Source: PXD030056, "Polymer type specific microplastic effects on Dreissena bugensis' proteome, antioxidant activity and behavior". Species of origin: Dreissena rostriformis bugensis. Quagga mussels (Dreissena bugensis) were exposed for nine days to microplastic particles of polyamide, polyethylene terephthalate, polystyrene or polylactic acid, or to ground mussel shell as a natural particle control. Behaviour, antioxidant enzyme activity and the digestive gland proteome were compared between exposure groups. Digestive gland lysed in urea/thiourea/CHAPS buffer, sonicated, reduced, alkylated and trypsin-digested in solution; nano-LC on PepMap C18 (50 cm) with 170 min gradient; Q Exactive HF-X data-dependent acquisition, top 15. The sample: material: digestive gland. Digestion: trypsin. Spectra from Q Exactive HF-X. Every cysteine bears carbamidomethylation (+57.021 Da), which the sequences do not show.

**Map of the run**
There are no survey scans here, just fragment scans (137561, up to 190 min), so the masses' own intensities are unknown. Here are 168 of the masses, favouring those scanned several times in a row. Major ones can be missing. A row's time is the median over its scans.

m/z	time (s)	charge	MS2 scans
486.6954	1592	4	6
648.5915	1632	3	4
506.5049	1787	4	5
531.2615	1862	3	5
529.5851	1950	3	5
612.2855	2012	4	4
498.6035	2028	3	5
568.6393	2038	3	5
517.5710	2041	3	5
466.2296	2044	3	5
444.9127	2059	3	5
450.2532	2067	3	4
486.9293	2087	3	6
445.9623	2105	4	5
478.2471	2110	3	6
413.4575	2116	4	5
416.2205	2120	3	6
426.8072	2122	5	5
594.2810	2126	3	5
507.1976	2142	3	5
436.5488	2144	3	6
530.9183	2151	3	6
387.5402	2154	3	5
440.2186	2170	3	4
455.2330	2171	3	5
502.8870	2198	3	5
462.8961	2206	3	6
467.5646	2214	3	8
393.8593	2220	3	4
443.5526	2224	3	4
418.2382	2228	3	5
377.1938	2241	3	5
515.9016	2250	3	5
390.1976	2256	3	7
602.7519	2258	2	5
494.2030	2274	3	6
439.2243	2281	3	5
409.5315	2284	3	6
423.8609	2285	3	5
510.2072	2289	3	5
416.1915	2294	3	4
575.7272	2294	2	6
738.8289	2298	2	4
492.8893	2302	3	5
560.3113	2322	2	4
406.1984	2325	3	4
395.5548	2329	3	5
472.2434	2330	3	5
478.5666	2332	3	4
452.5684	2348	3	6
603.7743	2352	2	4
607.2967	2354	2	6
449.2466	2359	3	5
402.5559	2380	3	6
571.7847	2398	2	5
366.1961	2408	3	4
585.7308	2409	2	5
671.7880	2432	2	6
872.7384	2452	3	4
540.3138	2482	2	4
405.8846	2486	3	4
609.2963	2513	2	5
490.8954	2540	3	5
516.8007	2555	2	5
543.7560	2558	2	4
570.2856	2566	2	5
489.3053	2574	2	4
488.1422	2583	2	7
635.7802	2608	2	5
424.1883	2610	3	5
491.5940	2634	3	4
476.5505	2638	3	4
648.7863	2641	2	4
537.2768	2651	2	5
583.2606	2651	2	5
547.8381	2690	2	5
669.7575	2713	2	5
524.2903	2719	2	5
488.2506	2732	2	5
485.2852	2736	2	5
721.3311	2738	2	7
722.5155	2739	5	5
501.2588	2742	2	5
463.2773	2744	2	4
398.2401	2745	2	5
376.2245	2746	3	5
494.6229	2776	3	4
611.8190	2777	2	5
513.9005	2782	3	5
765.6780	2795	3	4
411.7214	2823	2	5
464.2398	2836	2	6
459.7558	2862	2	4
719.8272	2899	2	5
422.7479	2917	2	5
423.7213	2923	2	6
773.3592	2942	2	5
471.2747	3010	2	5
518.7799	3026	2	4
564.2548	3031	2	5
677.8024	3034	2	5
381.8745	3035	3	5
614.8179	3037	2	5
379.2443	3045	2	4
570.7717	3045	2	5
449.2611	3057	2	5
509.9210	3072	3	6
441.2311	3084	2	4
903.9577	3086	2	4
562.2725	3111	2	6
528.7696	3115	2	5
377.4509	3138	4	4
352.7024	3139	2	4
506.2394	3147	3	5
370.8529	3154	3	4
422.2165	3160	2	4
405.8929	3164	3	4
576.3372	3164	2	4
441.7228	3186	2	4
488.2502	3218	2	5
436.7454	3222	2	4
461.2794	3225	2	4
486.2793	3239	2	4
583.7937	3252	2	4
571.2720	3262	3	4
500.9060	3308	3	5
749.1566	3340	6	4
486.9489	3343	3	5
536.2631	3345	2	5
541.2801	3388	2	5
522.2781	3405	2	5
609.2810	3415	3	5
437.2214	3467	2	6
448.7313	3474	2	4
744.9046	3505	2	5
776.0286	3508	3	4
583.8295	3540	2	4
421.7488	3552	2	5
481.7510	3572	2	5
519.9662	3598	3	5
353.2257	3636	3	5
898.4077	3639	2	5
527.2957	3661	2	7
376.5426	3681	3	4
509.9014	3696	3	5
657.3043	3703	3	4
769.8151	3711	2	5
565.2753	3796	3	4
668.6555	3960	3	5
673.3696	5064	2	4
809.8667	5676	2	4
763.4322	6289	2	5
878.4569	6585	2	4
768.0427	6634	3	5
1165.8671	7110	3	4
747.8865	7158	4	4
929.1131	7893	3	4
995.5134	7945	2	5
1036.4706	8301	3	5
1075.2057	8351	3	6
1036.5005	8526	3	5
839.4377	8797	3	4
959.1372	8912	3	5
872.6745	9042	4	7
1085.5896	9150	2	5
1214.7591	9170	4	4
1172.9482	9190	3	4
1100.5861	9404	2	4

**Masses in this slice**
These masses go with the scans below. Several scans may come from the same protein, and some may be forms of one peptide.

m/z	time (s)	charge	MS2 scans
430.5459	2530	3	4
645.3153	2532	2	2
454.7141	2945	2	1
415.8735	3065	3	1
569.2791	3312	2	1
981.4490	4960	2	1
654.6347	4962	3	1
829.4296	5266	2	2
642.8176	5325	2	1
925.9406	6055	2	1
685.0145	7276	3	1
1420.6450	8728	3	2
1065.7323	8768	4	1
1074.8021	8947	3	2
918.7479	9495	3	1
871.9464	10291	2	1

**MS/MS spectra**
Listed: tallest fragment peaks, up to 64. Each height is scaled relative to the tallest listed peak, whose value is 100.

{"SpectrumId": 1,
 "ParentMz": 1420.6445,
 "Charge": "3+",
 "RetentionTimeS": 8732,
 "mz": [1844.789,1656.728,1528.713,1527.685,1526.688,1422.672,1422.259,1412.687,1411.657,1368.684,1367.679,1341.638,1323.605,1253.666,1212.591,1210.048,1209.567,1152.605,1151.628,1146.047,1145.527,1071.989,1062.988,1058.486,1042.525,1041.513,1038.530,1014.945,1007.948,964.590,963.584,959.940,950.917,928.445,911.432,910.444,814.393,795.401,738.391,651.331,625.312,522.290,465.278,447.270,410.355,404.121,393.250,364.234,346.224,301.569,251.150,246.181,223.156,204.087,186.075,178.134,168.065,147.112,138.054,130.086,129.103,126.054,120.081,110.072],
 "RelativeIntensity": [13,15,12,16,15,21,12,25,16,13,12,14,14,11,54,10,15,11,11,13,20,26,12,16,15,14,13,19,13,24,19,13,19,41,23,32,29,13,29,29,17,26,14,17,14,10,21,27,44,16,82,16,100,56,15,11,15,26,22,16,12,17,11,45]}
Labelled peaks:
- y1, 147.112
- y2, 246.181
- y3, 393.250
- y4, 522.290
- y5, 651.331
- y6, 814.393
- y7, 928.445
- y8, 1041.513
- y10, 1212.591
- y13, 1526.688
- b2, 251.150
- b3, 364.234
- b4, 465.278
- b5, 625.312
- b6, 738.391
- b8, 910.444
- b9, 1038.530
- b10, 1151.628
- b12, 1367.679
- b16^2+, 950.917
- b17^2+, 1014.945
- y1-H2O, 129.103
- y1-NH3, 130.086
- y7-NH3, 911.432
- y11-NH3, 1323.605
- b3-H2O, 346.224
- b4-H2O, 447.270
- b18-NH3^2+, 1062.988
- a2, 223.156
- int(CDQ), 404.121
- imm H, 110.072
- imm F, 120.081
- y8 M+1, 1042.525
- b12 M+1, 1368.684
- y13 M+1, 1527.685
ID: HILTCLGDKLTDEECDQLFQGMEDAQGNINYEEFVK
Est. probability: 0.99
Protein: EF-hand domain-containing protein (DPMN_078217, A0A9D4BQB1, Dreissena polymorpha)

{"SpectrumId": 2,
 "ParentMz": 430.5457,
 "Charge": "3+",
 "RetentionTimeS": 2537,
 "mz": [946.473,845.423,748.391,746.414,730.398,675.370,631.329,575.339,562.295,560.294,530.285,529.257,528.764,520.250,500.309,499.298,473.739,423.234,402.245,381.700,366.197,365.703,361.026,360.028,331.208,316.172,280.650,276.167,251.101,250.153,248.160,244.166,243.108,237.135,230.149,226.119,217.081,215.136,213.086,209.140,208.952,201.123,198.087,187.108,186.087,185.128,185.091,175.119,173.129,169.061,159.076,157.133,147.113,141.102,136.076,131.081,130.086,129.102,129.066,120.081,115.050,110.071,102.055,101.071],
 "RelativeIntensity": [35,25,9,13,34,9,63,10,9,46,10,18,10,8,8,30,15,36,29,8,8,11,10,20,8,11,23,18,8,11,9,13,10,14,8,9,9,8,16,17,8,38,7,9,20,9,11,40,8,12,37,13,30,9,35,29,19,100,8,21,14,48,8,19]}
Labelled peaks:
- y2, 276.167
- y3, 423.234
- y4, 560.294
- y4^2+, 280.650
- y5, 631.329
- y5^2+, 316.172
- y6, 730.398
- y6^2+, 365.703
- y7, 845.423
- y8, 946.473
- y8^2+, 473.739
- b2, 159.076
- y9-H2O^2+, 528.764
- y9-NH3^2+, 529.257
- b3-H2O, 198.087
- a2, 131.081
- int(GG), 115.050
- int(GQ), 186.087
- int(TD), 217.081
- int(GGQ), 243.108
- imm Q, 101.071
- imm H, 110.071
- imm F, 120.081
ID: TGGQTDVAHFSR[Methyl]
Est. probability: 0.35
Protein: EF-hand domain-containing protein (DPMN_033165, A0A9D4RKR0, Dreissena polymorpha), if the peptide is right

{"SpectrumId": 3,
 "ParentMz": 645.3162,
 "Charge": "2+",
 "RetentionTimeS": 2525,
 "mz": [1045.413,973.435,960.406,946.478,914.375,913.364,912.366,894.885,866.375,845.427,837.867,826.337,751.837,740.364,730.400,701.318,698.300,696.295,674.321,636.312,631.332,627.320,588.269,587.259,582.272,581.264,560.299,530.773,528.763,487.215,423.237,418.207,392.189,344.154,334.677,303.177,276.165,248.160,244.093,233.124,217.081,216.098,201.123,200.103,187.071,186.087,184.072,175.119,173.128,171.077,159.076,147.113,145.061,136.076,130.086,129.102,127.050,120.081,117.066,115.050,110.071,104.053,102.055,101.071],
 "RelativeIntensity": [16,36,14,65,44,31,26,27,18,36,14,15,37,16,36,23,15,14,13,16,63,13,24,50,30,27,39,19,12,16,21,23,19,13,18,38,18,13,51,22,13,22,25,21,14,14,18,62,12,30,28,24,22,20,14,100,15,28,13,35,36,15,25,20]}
Labelled peaks:
- y2, 276.165
- y3, 423.237
- y4, 560.299
- y5, 631.332
- y6, 730.400
- y7, 845.427
- y8, 946.478
- b2, 159.076
- b3, 216.098
- b4, 344.154
- y9-H2O^2+, 528.763
- precursor-H2O^2+, 636.312
- imm Q, 101.071
- imm H, 110.071
- imm F, 120.081
ID: TGGQTDVAHFSR[Methyl]
Est. probability: 0.35
Protein: EF-hand domain-containing protein (DPMN_033165, A0A9D4RKR0, Dreissena polymorpha), if the peptide is right

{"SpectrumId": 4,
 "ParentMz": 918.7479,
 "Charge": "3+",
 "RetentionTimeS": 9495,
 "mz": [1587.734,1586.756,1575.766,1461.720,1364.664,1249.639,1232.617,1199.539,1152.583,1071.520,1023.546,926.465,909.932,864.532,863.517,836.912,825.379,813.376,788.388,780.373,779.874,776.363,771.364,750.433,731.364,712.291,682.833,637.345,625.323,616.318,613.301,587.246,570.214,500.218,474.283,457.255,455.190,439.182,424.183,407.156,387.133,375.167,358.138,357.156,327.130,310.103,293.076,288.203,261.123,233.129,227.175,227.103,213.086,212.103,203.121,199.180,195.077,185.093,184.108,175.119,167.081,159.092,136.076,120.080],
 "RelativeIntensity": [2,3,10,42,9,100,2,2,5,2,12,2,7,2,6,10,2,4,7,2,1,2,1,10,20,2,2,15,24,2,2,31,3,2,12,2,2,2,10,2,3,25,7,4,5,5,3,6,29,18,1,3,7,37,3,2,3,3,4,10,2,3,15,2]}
Labelled peaks:
- y7, 813.376
- y8, 926.465
- y14-H2O^2+, 776.363
- a2, 203.121
- imm F, 120.080
- imm Y, 136.076
ID: MVEFDEAQAYAEENSLLFMETSAK at M+1
Est. probability: 0.55
Protein: small monomeric GTPase (DPMN_187821, A0A9D4DSA8, Dreissena polymorpha), if the peptide is right

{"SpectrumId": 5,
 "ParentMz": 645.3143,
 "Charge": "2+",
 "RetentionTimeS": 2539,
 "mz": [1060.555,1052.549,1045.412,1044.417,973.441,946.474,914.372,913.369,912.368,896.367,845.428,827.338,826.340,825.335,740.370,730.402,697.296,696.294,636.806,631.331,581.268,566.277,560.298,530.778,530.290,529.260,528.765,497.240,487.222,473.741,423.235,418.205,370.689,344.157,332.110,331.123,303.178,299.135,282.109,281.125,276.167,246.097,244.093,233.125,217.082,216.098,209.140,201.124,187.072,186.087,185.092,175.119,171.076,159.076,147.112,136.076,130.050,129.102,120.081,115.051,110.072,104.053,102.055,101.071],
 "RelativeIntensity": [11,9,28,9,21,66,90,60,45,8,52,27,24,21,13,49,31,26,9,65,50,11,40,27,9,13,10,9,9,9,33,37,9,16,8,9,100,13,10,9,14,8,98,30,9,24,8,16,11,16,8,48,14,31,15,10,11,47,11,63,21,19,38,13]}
Labelled peaks:
- y2, 276.167
- y3, 423.235
- y4, 560.298
- y5, 631.331
- y6, 730.402
- y7, 845.428
- y8, 946.474
- y8^2+, 473.741
- y10^2+, 566.277
- b2, 159.076
- b3, 216.098
- b4, 344.157
- y9-H2O^2+, 528.765
- y9-NH3^2+, 529.260
- precursor-NH3^2+, 636.806
- imm Q, 101.071
- imm H, 110.072
- imm F, 120.081
ID: TGGQTDVAHFSR[Methyl]
Est. probability: 0.40
Protein: EF-hand domain-containing protein (DPMN_033165, A0A9D4RKR0, Dreissena polymorpha), if the peptide is right

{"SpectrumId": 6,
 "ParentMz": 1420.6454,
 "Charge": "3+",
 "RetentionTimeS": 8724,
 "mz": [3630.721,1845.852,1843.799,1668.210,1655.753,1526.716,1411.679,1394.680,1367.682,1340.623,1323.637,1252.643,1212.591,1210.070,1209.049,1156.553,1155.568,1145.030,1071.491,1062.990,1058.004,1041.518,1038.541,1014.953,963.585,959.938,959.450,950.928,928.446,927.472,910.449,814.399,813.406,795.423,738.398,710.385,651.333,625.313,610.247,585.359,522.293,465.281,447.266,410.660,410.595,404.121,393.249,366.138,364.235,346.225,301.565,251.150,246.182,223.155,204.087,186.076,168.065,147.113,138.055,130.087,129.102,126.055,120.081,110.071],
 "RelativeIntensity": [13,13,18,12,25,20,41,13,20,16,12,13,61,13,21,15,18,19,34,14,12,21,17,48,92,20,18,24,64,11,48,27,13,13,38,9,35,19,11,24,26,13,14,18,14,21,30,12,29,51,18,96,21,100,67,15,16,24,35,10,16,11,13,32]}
The same precursor as scan 1 and at about the same time. Shared peaks include scan 1's y3, y4, y5, y6, y7, y8, y10 and y13.
Labelled peaks:
- y1, 147.113
- y2, 246.182
- y3, 393.249
- y4, 522.293
- y5, 651.333
- y6, 814.399
- y7, 928.446
- y8, 1041.518
- y9, 1155.568
- y10, 1212.591
- y12, 1411.679
- y13, 1526.716
- y14, 1655.753
- y16, 1843.799
- b2, 251.150
- b3, 364.235
- b4, 465.281
- b5, 625.313
- b6, 738.398
- b7, 795.423
- b8, 910.449
- b9, 1038.541
- b16^2+, 950.928
- b17^2+, 1014.953
- b18^2+, 1071.491
- b19^2+, 1145.030
- b20^2+, 1209.049
- y1-H2O, 129.102
- y1-NH3, 130.087
- b3-H2O, 346.225
- b4-H2O, 447.266
- b18-NH3^2+, 1062.990
- a2, 223.155
- int(CDQ), 404.121
- imm H, 110.071
- imm F, 120.081
ID: HILTCLGDKLTDEECDQLFQGMEDAQGNINYEEFVK
Est. probability: 0.99
Protein: EF-hand domain-containing protein (DPMN_078217, A0A9D4BQB1, Dreissena polymorpha)

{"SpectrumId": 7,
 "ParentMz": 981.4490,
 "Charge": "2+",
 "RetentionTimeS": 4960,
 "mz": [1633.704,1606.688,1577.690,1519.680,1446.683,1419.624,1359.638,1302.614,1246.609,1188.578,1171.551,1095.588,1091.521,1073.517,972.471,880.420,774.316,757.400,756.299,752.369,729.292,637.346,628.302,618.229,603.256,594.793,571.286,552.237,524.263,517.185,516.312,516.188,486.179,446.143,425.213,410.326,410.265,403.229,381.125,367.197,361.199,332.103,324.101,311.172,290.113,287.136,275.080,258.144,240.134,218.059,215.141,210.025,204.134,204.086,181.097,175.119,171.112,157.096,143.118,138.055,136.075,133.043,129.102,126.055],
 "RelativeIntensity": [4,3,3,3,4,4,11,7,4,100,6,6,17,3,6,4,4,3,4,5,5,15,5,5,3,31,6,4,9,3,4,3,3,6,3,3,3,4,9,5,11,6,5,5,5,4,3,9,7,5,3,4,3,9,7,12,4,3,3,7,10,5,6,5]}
Labelled peaks:
- y1, 175.119
- y2, 361.199
- y3, 524.263
- y4, 637.346
- y5, 752.369
- y6, 880.420
- y8, 1091.521
- y9, 1188.578
- y9^2+, 594.793
- y10, 1302.614
- y11, 1359.638
- y12, 1519.680
- y14, 1633.704
- b2, 157.096
- b3, 258.144
- b7, 603.256
- b9, 774.316
- y8-H2O, 1073.517
- y9-NH3, 1171.551
- b3-H2O, 240.134
- b4-H2O, 311.172
- b6-H2O, 425.213
- b9-H2O, 756.299
- a2, 129.102
- int(GC), 218.059
- int(GGC), 275.080
- int(TAGG), 287.136
- int(CGN), 332.103
- int(PPNQD), 552.237
- imm C(cam), 133.043
- imm Y, 136.075
ID: GVTAGGCGNPPNQDLYWR
Est. probability: 0.99
Protein: EF-hand domain-containing protein (DPMN_033165, A0A9D4RKR0, Dreissena polymorpha)

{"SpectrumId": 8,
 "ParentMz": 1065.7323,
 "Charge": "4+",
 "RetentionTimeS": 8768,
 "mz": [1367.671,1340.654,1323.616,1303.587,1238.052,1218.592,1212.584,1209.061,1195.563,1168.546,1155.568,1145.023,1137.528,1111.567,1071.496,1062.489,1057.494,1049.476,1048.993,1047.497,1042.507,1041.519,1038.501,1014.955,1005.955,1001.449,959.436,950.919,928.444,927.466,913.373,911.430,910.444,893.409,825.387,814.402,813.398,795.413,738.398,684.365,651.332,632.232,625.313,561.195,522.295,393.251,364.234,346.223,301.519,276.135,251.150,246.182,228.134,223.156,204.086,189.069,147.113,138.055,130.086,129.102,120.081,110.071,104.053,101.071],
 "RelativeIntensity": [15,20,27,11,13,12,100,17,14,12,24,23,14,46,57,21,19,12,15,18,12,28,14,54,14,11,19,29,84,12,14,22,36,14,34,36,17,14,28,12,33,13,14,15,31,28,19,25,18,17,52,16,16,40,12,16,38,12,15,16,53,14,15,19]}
The same neutral mass as scan 1, in a different charge state. Shared peaks include that scan's y2, y3, y4, y5, y6, y7, y8 and y10.
Labelled peaks:
- y1, 147.113
- y2, 246.182
- y3, 393.251
- y4, 522.295
- y5, 651.332
- y6, 814.402
- y7, 928.444
- y8, 1041.519
- y9, 1155.568
- y10, 1212.584
- y11, 1340.654
- y21^2+, 1238.052
- b2, 251.150
- b3, 364.234
- b5, 625.313
- b6, 738.398
- b7, 795.413
- b8, 910.444
- b12^2+, 684.365
- b14^2+, 813.398
- b15^2+, 893.409
- b16^2+, 950.919
- b17^2+, 1014.955
- b18^2+, 1071.496
- b19^2+, 1145.023
- b20^2+, 1209.061
- b21^3+, 825.387
- y1-H2O, 129.102
- y1-NH3, 130.086
- y7-NH3, 911.430
- y10-NH3, 1195.563
- y11-NH3, 1323.616
- b3-H2O, 346.223
- b17-H2O^2+, 1005.955
- b18-H2O^2+, 1062.489
- a2, 223.156
- int(GM), 189.069
- int(NI), 228.134
- int(FQ), 276.135
- imm Q, 101.071
- imm M, 104.053
- imm H, 110.071
- imm F, 120.081
ID: HILTCLGDKLTDEECDQLFQGMEDAQGNINYEEFVK
Est. probability: 0.99
Protein: EF-hand domain-containing protein (DPMN_078217, A0A9D4BQB1, Dreissena polymorpha)

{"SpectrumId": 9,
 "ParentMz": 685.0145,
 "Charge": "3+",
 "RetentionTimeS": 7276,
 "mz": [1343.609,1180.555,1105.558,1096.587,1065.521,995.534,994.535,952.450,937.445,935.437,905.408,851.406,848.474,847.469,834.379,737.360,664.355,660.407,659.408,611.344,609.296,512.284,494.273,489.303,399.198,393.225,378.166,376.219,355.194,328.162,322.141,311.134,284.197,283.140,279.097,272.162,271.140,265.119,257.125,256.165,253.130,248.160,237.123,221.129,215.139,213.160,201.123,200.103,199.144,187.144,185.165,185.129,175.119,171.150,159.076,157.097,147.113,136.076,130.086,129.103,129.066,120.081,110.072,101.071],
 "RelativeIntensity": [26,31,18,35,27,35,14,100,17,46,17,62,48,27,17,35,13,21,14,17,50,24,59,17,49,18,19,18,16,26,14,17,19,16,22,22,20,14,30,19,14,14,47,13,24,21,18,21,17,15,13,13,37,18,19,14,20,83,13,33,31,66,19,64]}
Labelled peaks:
- y1, 175.119
- y3, 393.225
- y4, 494.273
- y5, 609.296
- y6, 737.360
- y7, 851.406
- y8, 952.450
- y10, 1180.555
- b2, 129.066
- b3, 257.125
- b4, 328.162
- b5, 399.198
- b6, 512.284
- y7-NH3, 834.379
- b4-NH3, 311.134
- a2, 101.071
- int(VV-CO), 171.150
- int(AI), 185.129
- int(IV-CO), 185.165
- int(IT-CO), 187.144
- int(VV), 199.144
- int(AQ), 200.103
- int(IV), 213.160
- int(IT), 215.139
- int(AAI), 256.165
- int(AQA), 271.140
- int(YD), 279.097
- int(AIV), 284.197
- int(VYD), 378.166
- imm F, 120.081
- imm Y, 136.076
ID: GAQAAIVVYDITNQDTFAR
Est. probability: 0.99
Protein: small monomeric GTPase (DPMN_187821, A0A9D4DSA8, Dreissena polymorpha)

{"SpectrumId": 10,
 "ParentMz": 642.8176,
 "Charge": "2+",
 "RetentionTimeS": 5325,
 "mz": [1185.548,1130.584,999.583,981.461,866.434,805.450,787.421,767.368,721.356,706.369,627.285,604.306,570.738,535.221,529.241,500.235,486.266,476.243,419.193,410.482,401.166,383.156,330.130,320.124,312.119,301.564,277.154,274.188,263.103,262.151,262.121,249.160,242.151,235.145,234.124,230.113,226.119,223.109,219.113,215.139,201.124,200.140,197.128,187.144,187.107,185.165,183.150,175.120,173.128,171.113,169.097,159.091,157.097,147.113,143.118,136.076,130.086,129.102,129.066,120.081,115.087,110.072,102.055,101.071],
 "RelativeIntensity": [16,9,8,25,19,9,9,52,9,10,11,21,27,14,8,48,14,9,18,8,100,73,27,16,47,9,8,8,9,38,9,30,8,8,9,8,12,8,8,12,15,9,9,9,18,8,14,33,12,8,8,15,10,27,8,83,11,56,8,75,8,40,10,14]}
Labelled peaks:
- y1, 175.120
- y2, 262.151
- y4, 476.243
- y5, 604.306
- y6, 767.368
- y7, 866.434
- y8, 981.461
- y10, 1185.548
- b2, 157.097
- b4, 419.193
- a2, 129.102
- int(GFD), 320.124
- imm Q, 101.071
- imm F, 120.081
- imm Y, 136.076
ID: VGFDVYQVDSR
Est. probability: 0.99
Protein: EF-hand domain-containing protein (DPMN_033165, A0A9D4RKR0, Dreissena polymorpha)

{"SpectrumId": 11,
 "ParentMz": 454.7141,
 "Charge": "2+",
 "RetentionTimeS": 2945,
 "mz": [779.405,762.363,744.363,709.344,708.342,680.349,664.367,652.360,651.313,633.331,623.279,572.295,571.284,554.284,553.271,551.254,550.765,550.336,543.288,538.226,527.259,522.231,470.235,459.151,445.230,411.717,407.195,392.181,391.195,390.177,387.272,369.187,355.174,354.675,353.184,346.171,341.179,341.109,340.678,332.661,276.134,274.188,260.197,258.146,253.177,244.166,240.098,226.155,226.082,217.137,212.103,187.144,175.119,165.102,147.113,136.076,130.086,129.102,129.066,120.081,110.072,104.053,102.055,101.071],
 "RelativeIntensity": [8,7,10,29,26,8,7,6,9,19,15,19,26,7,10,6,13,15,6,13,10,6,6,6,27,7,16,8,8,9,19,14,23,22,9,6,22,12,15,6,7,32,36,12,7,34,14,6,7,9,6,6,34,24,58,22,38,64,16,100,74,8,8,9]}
Labelled peaks: nothing assigned
ID: unknown

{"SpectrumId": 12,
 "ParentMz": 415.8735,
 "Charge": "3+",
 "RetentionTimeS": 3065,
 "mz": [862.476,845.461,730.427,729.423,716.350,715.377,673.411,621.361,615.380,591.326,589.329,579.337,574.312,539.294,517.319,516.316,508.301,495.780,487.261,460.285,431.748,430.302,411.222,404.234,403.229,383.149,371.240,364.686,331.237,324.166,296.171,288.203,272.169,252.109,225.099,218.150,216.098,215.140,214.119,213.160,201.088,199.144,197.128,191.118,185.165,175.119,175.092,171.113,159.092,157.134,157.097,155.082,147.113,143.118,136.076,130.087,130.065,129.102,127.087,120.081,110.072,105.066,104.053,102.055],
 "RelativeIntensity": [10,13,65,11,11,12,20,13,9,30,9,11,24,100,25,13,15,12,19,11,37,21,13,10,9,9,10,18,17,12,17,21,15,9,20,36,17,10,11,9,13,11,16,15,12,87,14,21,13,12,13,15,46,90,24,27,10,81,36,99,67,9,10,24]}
Labelled peaks:
- y1, 175.119
- y2, 272.169
- y3, 371.240
- y4, 508.301
- y5, 579.337
- y7, 862.476
- b2, 252.109
- b3, 383.149
- imm M, 104.053
- imm H, 110.072
- imm W, 159.092
ID: HNMPWAHVPR at M+1
Est. probability: 0.80
Protein: Uncharacterized protein (DPMN_078868, A0A9D3YPN1, Dreissena polymorpha), if the peptide is right

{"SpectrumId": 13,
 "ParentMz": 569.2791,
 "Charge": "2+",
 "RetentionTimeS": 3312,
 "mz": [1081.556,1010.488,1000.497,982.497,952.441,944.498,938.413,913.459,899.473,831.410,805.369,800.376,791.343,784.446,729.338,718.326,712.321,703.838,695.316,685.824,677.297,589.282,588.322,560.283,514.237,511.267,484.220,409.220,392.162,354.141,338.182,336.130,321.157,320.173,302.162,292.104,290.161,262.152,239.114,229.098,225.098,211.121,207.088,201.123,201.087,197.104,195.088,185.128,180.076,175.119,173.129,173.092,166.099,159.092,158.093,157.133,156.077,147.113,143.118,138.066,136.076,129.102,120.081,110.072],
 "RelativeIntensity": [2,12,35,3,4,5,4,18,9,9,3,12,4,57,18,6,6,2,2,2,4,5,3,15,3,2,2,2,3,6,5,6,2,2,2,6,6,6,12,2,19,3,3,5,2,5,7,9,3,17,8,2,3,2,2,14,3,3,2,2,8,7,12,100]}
Labelled peaks:
- y1, 175.119
- y5, 729.338
- y7, 913.459
- y8, 1000.497
- b2, 225.098
- b3, 338.182
- b4, 409.220
- b7, 800.376
- y1-NH3, 158.093
- y2-NH3, 321.157
- y3-NH3, 484.220
- b2-H2O, 207.088
- b3-H2O, 320.173
- a2, 197.104
- int(LA-CO), 157.133
- int(SL-CO), 173.129
- int(LA), 185.128
- int(SL), 201.123
- int(PM), 229.098
- int(PMY), 392.162
- imm H, 110.072
- imm Y, 136.076
ID: HSLAPMYYR
Est. probability: 0.99
Protein: small monomeric GTPase (DPMN_187821, A0A9D4DSA8, Dreissena polymorpha)

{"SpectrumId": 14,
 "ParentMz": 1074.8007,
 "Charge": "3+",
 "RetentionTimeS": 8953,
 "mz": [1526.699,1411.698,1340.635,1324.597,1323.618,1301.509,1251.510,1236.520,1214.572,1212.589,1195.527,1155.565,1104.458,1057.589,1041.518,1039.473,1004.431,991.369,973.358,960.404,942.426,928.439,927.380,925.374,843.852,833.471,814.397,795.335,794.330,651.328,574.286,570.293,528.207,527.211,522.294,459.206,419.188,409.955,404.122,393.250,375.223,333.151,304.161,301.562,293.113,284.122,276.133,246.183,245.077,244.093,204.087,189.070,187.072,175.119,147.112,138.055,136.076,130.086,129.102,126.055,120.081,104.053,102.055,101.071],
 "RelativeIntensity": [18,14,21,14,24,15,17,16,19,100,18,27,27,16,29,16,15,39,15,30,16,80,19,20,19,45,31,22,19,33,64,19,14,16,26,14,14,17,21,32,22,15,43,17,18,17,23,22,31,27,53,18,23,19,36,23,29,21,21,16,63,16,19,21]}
Compared with scan 8, the neutral mass is about 1037.52 Da lighter. Shared peaks include that scan's y4, y5, y6, y7, y8, y9, y10 and y11.
Labelled peaks:
- y1, 147.112
- y2, 246.183
- y3, 393.250
- y4, 522.294
- y5, 651.328
- y6, 814.397
- y7, 928.439
- y8, 1041.518
- y9, 1155.565
- y10, 1212.589
- y11, 1340.635
- y12, 1411.698
- y13, 1526.699
- b4, 459.206
- b8, 991.369
- b9, 1104.458
- b10, 1251.510
- y1-H2O, 129.102
- y1-NH3, 130.086
- y11-NH3, 1323.618
- b8-H2O, 973.358
- int(DA), 187.072
- int(GM), 189.070
- int(DQ), 244.093
- int(DE), 245.077
- int(FQ), 276.133
- int(YE), 293.113
- int(CDQ), 404.122
- imm Q, 101.071
- imm E, 102.055
- imm M, 104.053
- imm F, 120.081
- imm Y, 136.076
ID: LTDEECDQLFQGMEDAQGNINYEEFVK
Est. probability: 0.99
Protein: EF-hand domain-containing protein (DPMN_078217, A0A9D4BQB1, Dreissena polymorpha)

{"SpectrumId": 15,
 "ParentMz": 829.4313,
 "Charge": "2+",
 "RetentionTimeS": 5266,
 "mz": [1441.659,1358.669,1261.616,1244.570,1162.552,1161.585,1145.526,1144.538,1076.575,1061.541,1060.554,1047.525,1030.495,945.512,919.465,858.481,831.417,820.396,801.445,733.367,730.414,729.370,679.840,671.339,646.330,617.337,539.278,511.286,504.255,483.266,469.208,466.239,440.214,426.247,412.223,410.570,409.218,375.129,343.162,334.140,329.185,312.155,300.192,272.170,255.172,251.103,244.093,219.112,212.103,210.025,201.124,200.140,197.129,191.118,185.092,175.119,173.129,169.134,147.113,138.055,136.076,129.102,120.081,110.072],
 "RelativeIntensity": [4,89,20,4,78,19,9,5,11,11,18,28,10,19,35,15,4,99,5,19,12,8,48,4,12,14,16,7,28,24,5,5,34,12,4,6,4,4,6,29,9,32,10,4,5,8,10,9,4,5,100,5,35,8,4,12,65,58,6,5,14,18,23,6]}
Labelled peaks:
- y1, 175.119
- y2, 272.170
- y4, 426.247
- y5, 483.266
- y6, 646.330
- y7, 733.367
- y8, 820.396
- y9, 919.465
- y10, 1047.525
- y11, 1162.552
- y12, 1261.616
- y13, 1358.669
- y13^2+, 679.840
- y14^2+, 729.370
- b2, 201.124
- b3, 300.192
- y4-NH3, 409.218
- y5-NH3, 466.239
- y10-NH3, 1030.495
- y11-H2O, 1144.538
- y11-NH3, 1145.526
- a2, 173.129
- int(VP-CO), 169.134
- int(VP), 197.129
- int(GPG), 212.103
- int(DQ), 244.093
- int(SY), 251.103
- int(PVD), 312.155
- int(VDQ), 343.162
- int(PVDQ), 440.214
- imm Y, 136.076
ID: SIVPVDQVSSYGPGPR
Est. probability: 0.99
Protein: Uncharacterized protein (DPMN_078868, A0A9D3YPN1, Dreissena polymorpha)

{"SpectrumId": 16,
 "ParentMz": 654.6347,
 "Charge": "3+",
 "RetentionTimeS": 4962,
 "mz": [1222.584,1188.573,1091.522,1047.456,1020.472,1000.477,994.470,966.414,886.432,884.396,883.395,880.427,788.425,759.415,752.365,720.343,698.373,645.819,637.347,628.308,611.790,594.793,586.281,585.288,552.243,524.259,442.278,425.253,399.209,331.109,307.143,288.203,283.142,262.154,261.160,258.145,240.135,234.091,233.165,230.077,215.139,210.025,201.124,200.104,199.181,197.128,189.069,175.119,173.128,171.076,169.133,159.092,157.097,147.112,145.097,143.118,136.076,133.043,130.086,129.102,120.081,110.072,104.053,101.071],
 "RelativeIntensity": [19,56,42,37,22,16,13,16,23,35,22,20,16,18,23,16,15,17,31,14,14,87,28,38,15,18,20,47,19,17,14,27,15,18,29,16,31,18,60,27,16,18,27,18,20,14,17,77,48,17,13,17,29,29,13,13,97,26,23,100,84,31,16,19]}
Same neutral mass as scan 7, in a different charge state and at about the same time. Recurring here: that scan's y1, y3, y4, y5, y6, y8, y9 and y9^2+.
Labelled peaks:
- y1, 175.119
- y3, 524.259
- y4, 637.347
- y5, 752.365
- y6, 880.427
- y7, 994.470
- y8, 1091.522
- y9, 1188.573
- y9^2+, 594.793
- b2, 157.097
- b3, 258.145
- y9-NH3^2+, 586.281
- b3-H2O, 240.135
- a2, 129.102
- int(PPNQD), 552.243
- imm Q, 101.071
- imm C(cam), 133.043
- imm Y, 136.076
- imm W, 159.092
ID: GVTAGGCGNPPNQDLYWR
Est. probability: 0.99
Protein: EF-hand domain-containing protein (DPMN_033165, A0A9D4RKR0, Dreissena polymorpha)

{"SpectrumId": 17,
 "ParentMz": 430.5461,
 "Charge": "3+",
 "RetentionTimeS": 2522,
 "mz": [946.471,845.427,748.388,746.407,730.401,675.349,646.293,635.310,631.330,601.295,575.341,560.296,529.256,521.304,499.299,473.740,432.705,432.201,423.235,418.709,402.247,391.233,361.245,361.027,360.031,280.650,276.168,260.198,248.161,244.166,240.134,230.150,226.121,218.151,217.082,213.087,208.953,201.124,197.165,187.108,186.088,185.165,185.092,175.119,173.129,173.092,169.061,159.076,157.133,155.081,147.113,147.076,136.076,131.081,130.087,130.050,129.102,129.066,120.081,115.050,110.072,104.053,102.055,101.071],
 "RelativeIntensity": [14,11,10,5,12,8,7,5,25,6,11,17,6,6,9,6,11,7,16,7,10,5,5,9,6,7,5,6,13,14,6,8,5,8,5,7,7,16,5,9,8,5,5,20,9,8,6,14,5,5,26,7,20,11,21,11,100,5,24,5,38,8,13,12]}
Labelled peaks:
- y2, 276.168
- y3, 423.235
- y4, 560.296
- y4^2+, 280.650
- y5, 631.330
- y6, 730.401
- y7, 845.427
- y8, 946.471
- y8^2+, 473.740
- b2, 159.076
- y9-NH3^2+, 529.256
- a2, 131.081
- imm Q, 101.071
- imm H, 110.072
- imm F, 120.081
ID: TGGQTDVAHFSR[Methyl]
Est. probability: 0.45
Protein: EF-hand domain-containing protein (DPMN_033165, A0A9D4RKR0, Dreissena polymorpha), if the peptide is right

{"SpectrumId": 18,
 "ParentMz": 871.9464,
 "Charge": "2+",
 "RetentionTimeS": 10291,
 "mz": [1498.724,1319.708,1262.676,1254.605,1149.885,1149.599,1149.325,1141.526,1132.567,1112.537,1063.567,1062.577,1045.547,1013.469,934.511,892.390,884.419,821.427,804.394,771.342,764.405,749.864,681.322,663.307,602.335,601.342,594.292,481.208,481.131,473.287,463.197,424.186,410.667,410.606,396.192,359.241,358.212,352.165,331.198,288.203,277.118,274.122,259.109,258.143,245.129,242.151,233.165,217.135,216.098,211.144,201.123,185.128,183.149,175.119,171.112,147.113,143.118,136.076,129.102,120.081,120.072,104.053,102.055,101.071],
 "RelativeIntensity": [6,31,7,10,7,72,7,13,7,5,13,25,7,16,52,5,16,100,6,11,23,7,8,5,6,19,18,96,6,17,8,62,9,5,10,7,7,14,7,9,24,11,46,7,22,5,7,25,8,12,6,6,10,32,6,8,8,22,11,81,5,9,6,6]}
Labelled peaks:
- y1, 175.119
- y2, 288.203
- y3, 359.241
- y4, 473.287
- y5, 601.342
- y6, 764.405
- y7, 821.427
- y8, 934.511
- y9, 1062.577
- y10, 1149.599
- y11, 1262.676
- y12, 1319.708
- b2, 277.118
- b3, 424.186
- b4, 481.208
- b5, 594.292
- b6, 681.322
- y7-NH3, 804.394
- y9-NH3, 1045.547
- y10-NH3, 1132.567
- b2-H2O, 259.109
- b4-H2O, 463.197
- a1, 102.055
- a3, 396.192
- int(GL-CO), 143.118
- int(GL), 171.112
- int(AI), 185.128
- int(LS), 201.123
- int(SQ), 216.098
- int(QL), 242.151
- int(GLS), 258.143
- int(FFG), 352.165
- imm Q, 101.071
- imm F, 120.081
- imm Y, 136.076
ID: [Acetyl]-SFFGLSQLGYQNAIR
Est. probability: 0.99
Protein: Uncharacterized protein (DPMN_078868, A0A9D3YPN1, Dreissena polymorpha)

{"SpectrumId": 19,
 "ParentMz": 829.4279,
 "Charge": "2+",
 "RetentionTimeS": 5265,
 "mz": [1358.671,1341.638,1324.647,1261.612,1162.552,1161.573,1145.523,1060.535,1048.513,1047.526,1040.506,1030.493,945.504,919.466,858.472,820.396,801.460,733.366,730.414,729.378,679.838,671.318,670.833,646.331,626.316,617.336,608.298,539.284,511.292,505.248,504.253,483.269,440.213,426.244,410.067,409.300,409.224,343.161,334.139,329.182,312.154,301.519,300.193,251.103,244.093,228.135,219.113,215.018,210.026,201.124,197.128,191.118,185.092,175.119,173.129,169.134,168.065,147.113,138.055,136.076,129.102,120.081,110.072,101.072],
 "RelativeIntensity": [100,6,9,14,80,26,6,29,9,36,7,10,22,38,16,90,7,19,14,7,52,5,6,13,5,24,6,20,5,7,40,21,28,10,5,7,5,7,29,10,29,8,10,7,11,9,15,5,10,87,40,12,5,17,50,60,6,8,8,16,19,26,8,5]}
The same precursor as scan 15 and at about the same time. The peaks in common include scan 15's y8, y9, y10, y11, y12, y13, y13^2+ and y14^2+.
Labelled peaks:
- y1, 175.119
- y4, 426.244
- y5, 483.269
- y6, 646.331
- y7, 733.366
- y8, 820.396
- y9, 919.466
- y10, 1047.526
- y11, 1162.552
- y12, 1261.612
- y13, 1358.671
- y13^2+, 679.838
- y14^2+, 729.378
- b2, 201.124
- b3, 300.193
- y4-NH3, 409.224
- y10-NH3, 1030.493
- y11-NH3, 1145.523
- y13-NH3, 1341.638
- y13-H2O^2+, 670.833
- y13-NH3^2+, 671.318
- a2, 173.129
- int(VP-CO), 169.134
- int(VP), 197.128
- int(QV), 228.135
- int(DQ), 244.093
- int(SY), 251.103
- int(PVD), 312.154
- int(VDQ), 343.161
- int(PVDQ), 440.213
- int(PVDQV), 539.284
- int(PVDQVS), 626.316
- imm Q, 101.072
- imm Y, 136.076
ID: SIVPVDQVSSYGPGPR
Est. probability: 0.99
Protein: Uncharacterized protein (DPMN_078868, A0A9D3YPN1, Dreissena polymorpha)

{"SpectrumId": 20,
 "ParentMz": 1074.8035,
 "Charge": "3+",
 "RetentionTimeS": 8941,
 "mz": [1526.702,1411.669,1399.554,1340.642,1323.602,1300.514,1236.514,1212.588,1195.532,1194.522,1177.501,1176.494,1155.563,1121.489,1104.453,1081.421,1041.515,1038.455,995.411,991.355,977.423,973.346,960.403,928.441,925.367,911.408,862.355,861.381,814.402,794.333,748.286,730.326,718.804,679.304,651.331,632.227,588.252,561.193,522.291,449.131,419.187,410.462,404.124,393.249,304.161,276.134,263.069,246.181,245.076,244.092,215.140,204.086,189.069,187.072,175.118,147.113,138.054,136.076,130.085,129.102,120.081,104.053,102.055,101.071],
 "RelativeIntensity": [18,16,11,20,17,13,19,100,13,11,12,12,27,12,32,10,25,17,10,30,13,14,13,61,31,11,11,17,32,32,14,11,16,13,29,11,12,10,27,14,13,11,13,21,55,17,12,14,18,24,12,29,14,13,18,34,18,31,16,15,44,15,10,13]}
The same precursor as scan 14 and at about the same time. Shared peaks include that scan's y6, y7, y8, y9, y10, y11, y12 and y13.
Labelled peaks:
- y1, 147.113
- y2, 246.181
- y3, 393.249
- y4, 522.291
- y5, 651.331
- y6, 814.402
- y7, 928.441
- y8, 1041.515
- y9, 1155.563
- y10, 1212.588
- y11, 1340.642
- y12, 1411.669
- y13, 1526.702
- b2, 215.140
- b5, 588.252
- b6, 748.286
- b8, 991.355
- b9, 1104.453
- y1-H2O, 129.102
- y1-NH3, 130.085
- y7-NH3, 911.408
- y11-NH3, 1323.602
- y17-H2O^2+, 977.423
- b8-H2O, 973.346
- int(DA), 187.072
- int(GM), 189.069
- int(DQ), 244.092
- int(DE), 245.076
- int(FQ), 276.134
- int(CDQ), 404.124
- imm Q, 101.071
- imm E, 102.055
- imm M, 104.053
- imm F, 120.081
- imm Y, 136.076
ID: LTDEECDQLFQGMEDAQGNINYEEFVK
Est. probability: 0.99
Protein: EF-hand domain-containing protein (DPMN_078217, A0A9D4BQB1, Dreissena polymorpha)

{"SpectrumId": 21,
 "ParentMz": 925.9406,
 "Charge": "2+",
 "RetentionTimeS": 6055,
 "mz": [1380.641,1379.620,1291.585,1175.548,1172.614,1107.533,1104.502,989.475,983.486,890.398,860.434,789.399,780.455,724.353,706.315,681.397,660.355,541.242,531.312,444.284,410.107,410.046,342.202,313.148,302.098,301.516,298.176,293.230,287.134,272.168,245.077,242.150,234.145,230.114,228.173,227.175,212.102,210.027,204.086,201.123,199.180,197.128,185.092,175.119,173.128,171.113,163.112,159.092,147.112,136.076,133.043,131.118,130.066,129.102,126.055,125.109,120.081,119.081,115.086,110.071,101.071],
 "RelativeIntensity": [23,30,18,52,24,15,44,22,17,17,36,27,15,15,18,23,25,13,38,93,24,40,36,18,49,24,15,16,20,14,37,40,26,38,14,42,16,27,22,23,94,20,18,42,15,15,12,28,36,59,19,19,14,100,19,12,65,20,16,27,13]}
Labelled peaks: nothing assigned
ID: unidentified

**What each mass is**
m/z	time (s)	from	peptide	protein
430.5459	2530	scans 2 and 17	TGGQTDVAHFSR[Methyl] (only a guess)	EF-hand domain-containing protein (A0A9D4RKR0), if the peptide is right
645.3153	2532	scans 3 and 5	TGGQTDVAHFSR[Methyl] (only a guess)	EF-hand domain-containing protein (A0A9D4RKR0), if the peptide is right
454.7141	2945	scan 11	unlabelled	-
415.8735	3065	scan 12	HNMPWAHVPR at M+1 (uncertain)	Uncharacterized protein (A0A9D3YPN1), if the peptide is right
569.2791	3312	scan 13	HSLAPMYYR	small monomeric GTPase (A0A9D4DSA8)
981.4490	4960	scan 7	GVTAGGCGNPPNQDLYWR	EF-hand domain-containing protein (A0A9D4RKR0)
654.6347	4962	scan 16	GVTAGGCGNPPNQDLYWR	EF-hand domain-containing protein (A0A9D4RKR0)
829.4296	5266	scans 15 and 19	SIVPVDQVSSYGPGPR	Uncharacterized protein (A0A9D3YPN1)
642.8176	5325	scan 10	VGFDVYQVDSR	EF-hand domain-containing protein (A0A9D4RKR0)
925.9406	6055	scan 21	unlabelled	-
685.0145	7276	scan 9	GAQAAIVVYDITNQDTFAR	small monomeric GTPase (A0A9D4DSA8)
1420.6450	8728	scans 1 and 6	HILTCLGDKLTDEECDQLFQGMEDAQGNINYEEFVK	EF-hand domain-containing protein (A0A9D4BQB1)
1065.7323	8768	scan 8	HILTCLGDKLTDEECDQLFQGMEDAQGNINYEEFVK	EF-hand domain-containing protein (A0A9D4BQB1)
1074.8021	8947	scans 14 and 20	LTDEECDQLFQGMEDAQGNINYEEFVK	EF-hand domain-containing protein (A0A9D4BQB1)
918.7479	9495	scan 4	MVEFDEAQAYAEENSLLFMETSAK at M+1 (uncertain)	small monomeric GTPase (A0A9D4DSA8), if the peptide is right
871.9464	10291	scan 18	[Acetyl]-SFFGLSQLGYQNAIR	Uncharacterized protein (A0A9D3YPN1)

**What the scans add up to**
- Scans 1, 6, 8, 14 and 20: 2 peptides of EF-hand domain-containing protein (DPMN_078217, A0A9D4BQB1, Dreissena polymorpha). These scans cover residues 107-142 of its 147 residues.
- Scans 7, 10 and 16: 2 peptides of EF-hand domain-containing protein (DPMN_033165, A0A9D4RKR0, Dreissena polymorpha). These scans cover residues 48-65 and 105-115 of its 371 residues. Scans 2, 3, 5 and 17 may belong here too.
- Scans 9 and 13: 2 peptides of small monomeric GTPase (DPMN_187821, A0A9D4DSA8, Dreissena polymorpha). These scans cover residues 84-111 of its 214 residues. Scan 4 may belong here too.
- Scans 15, 18 and 19: 2 peptides of Uncharacterized protein (DPMN_078868, A0A9D3YPN1, Dreissena polymorpha). These scans cover residues 2-16 and 50-65 of its 144 residues. Scan 12 may belong here too.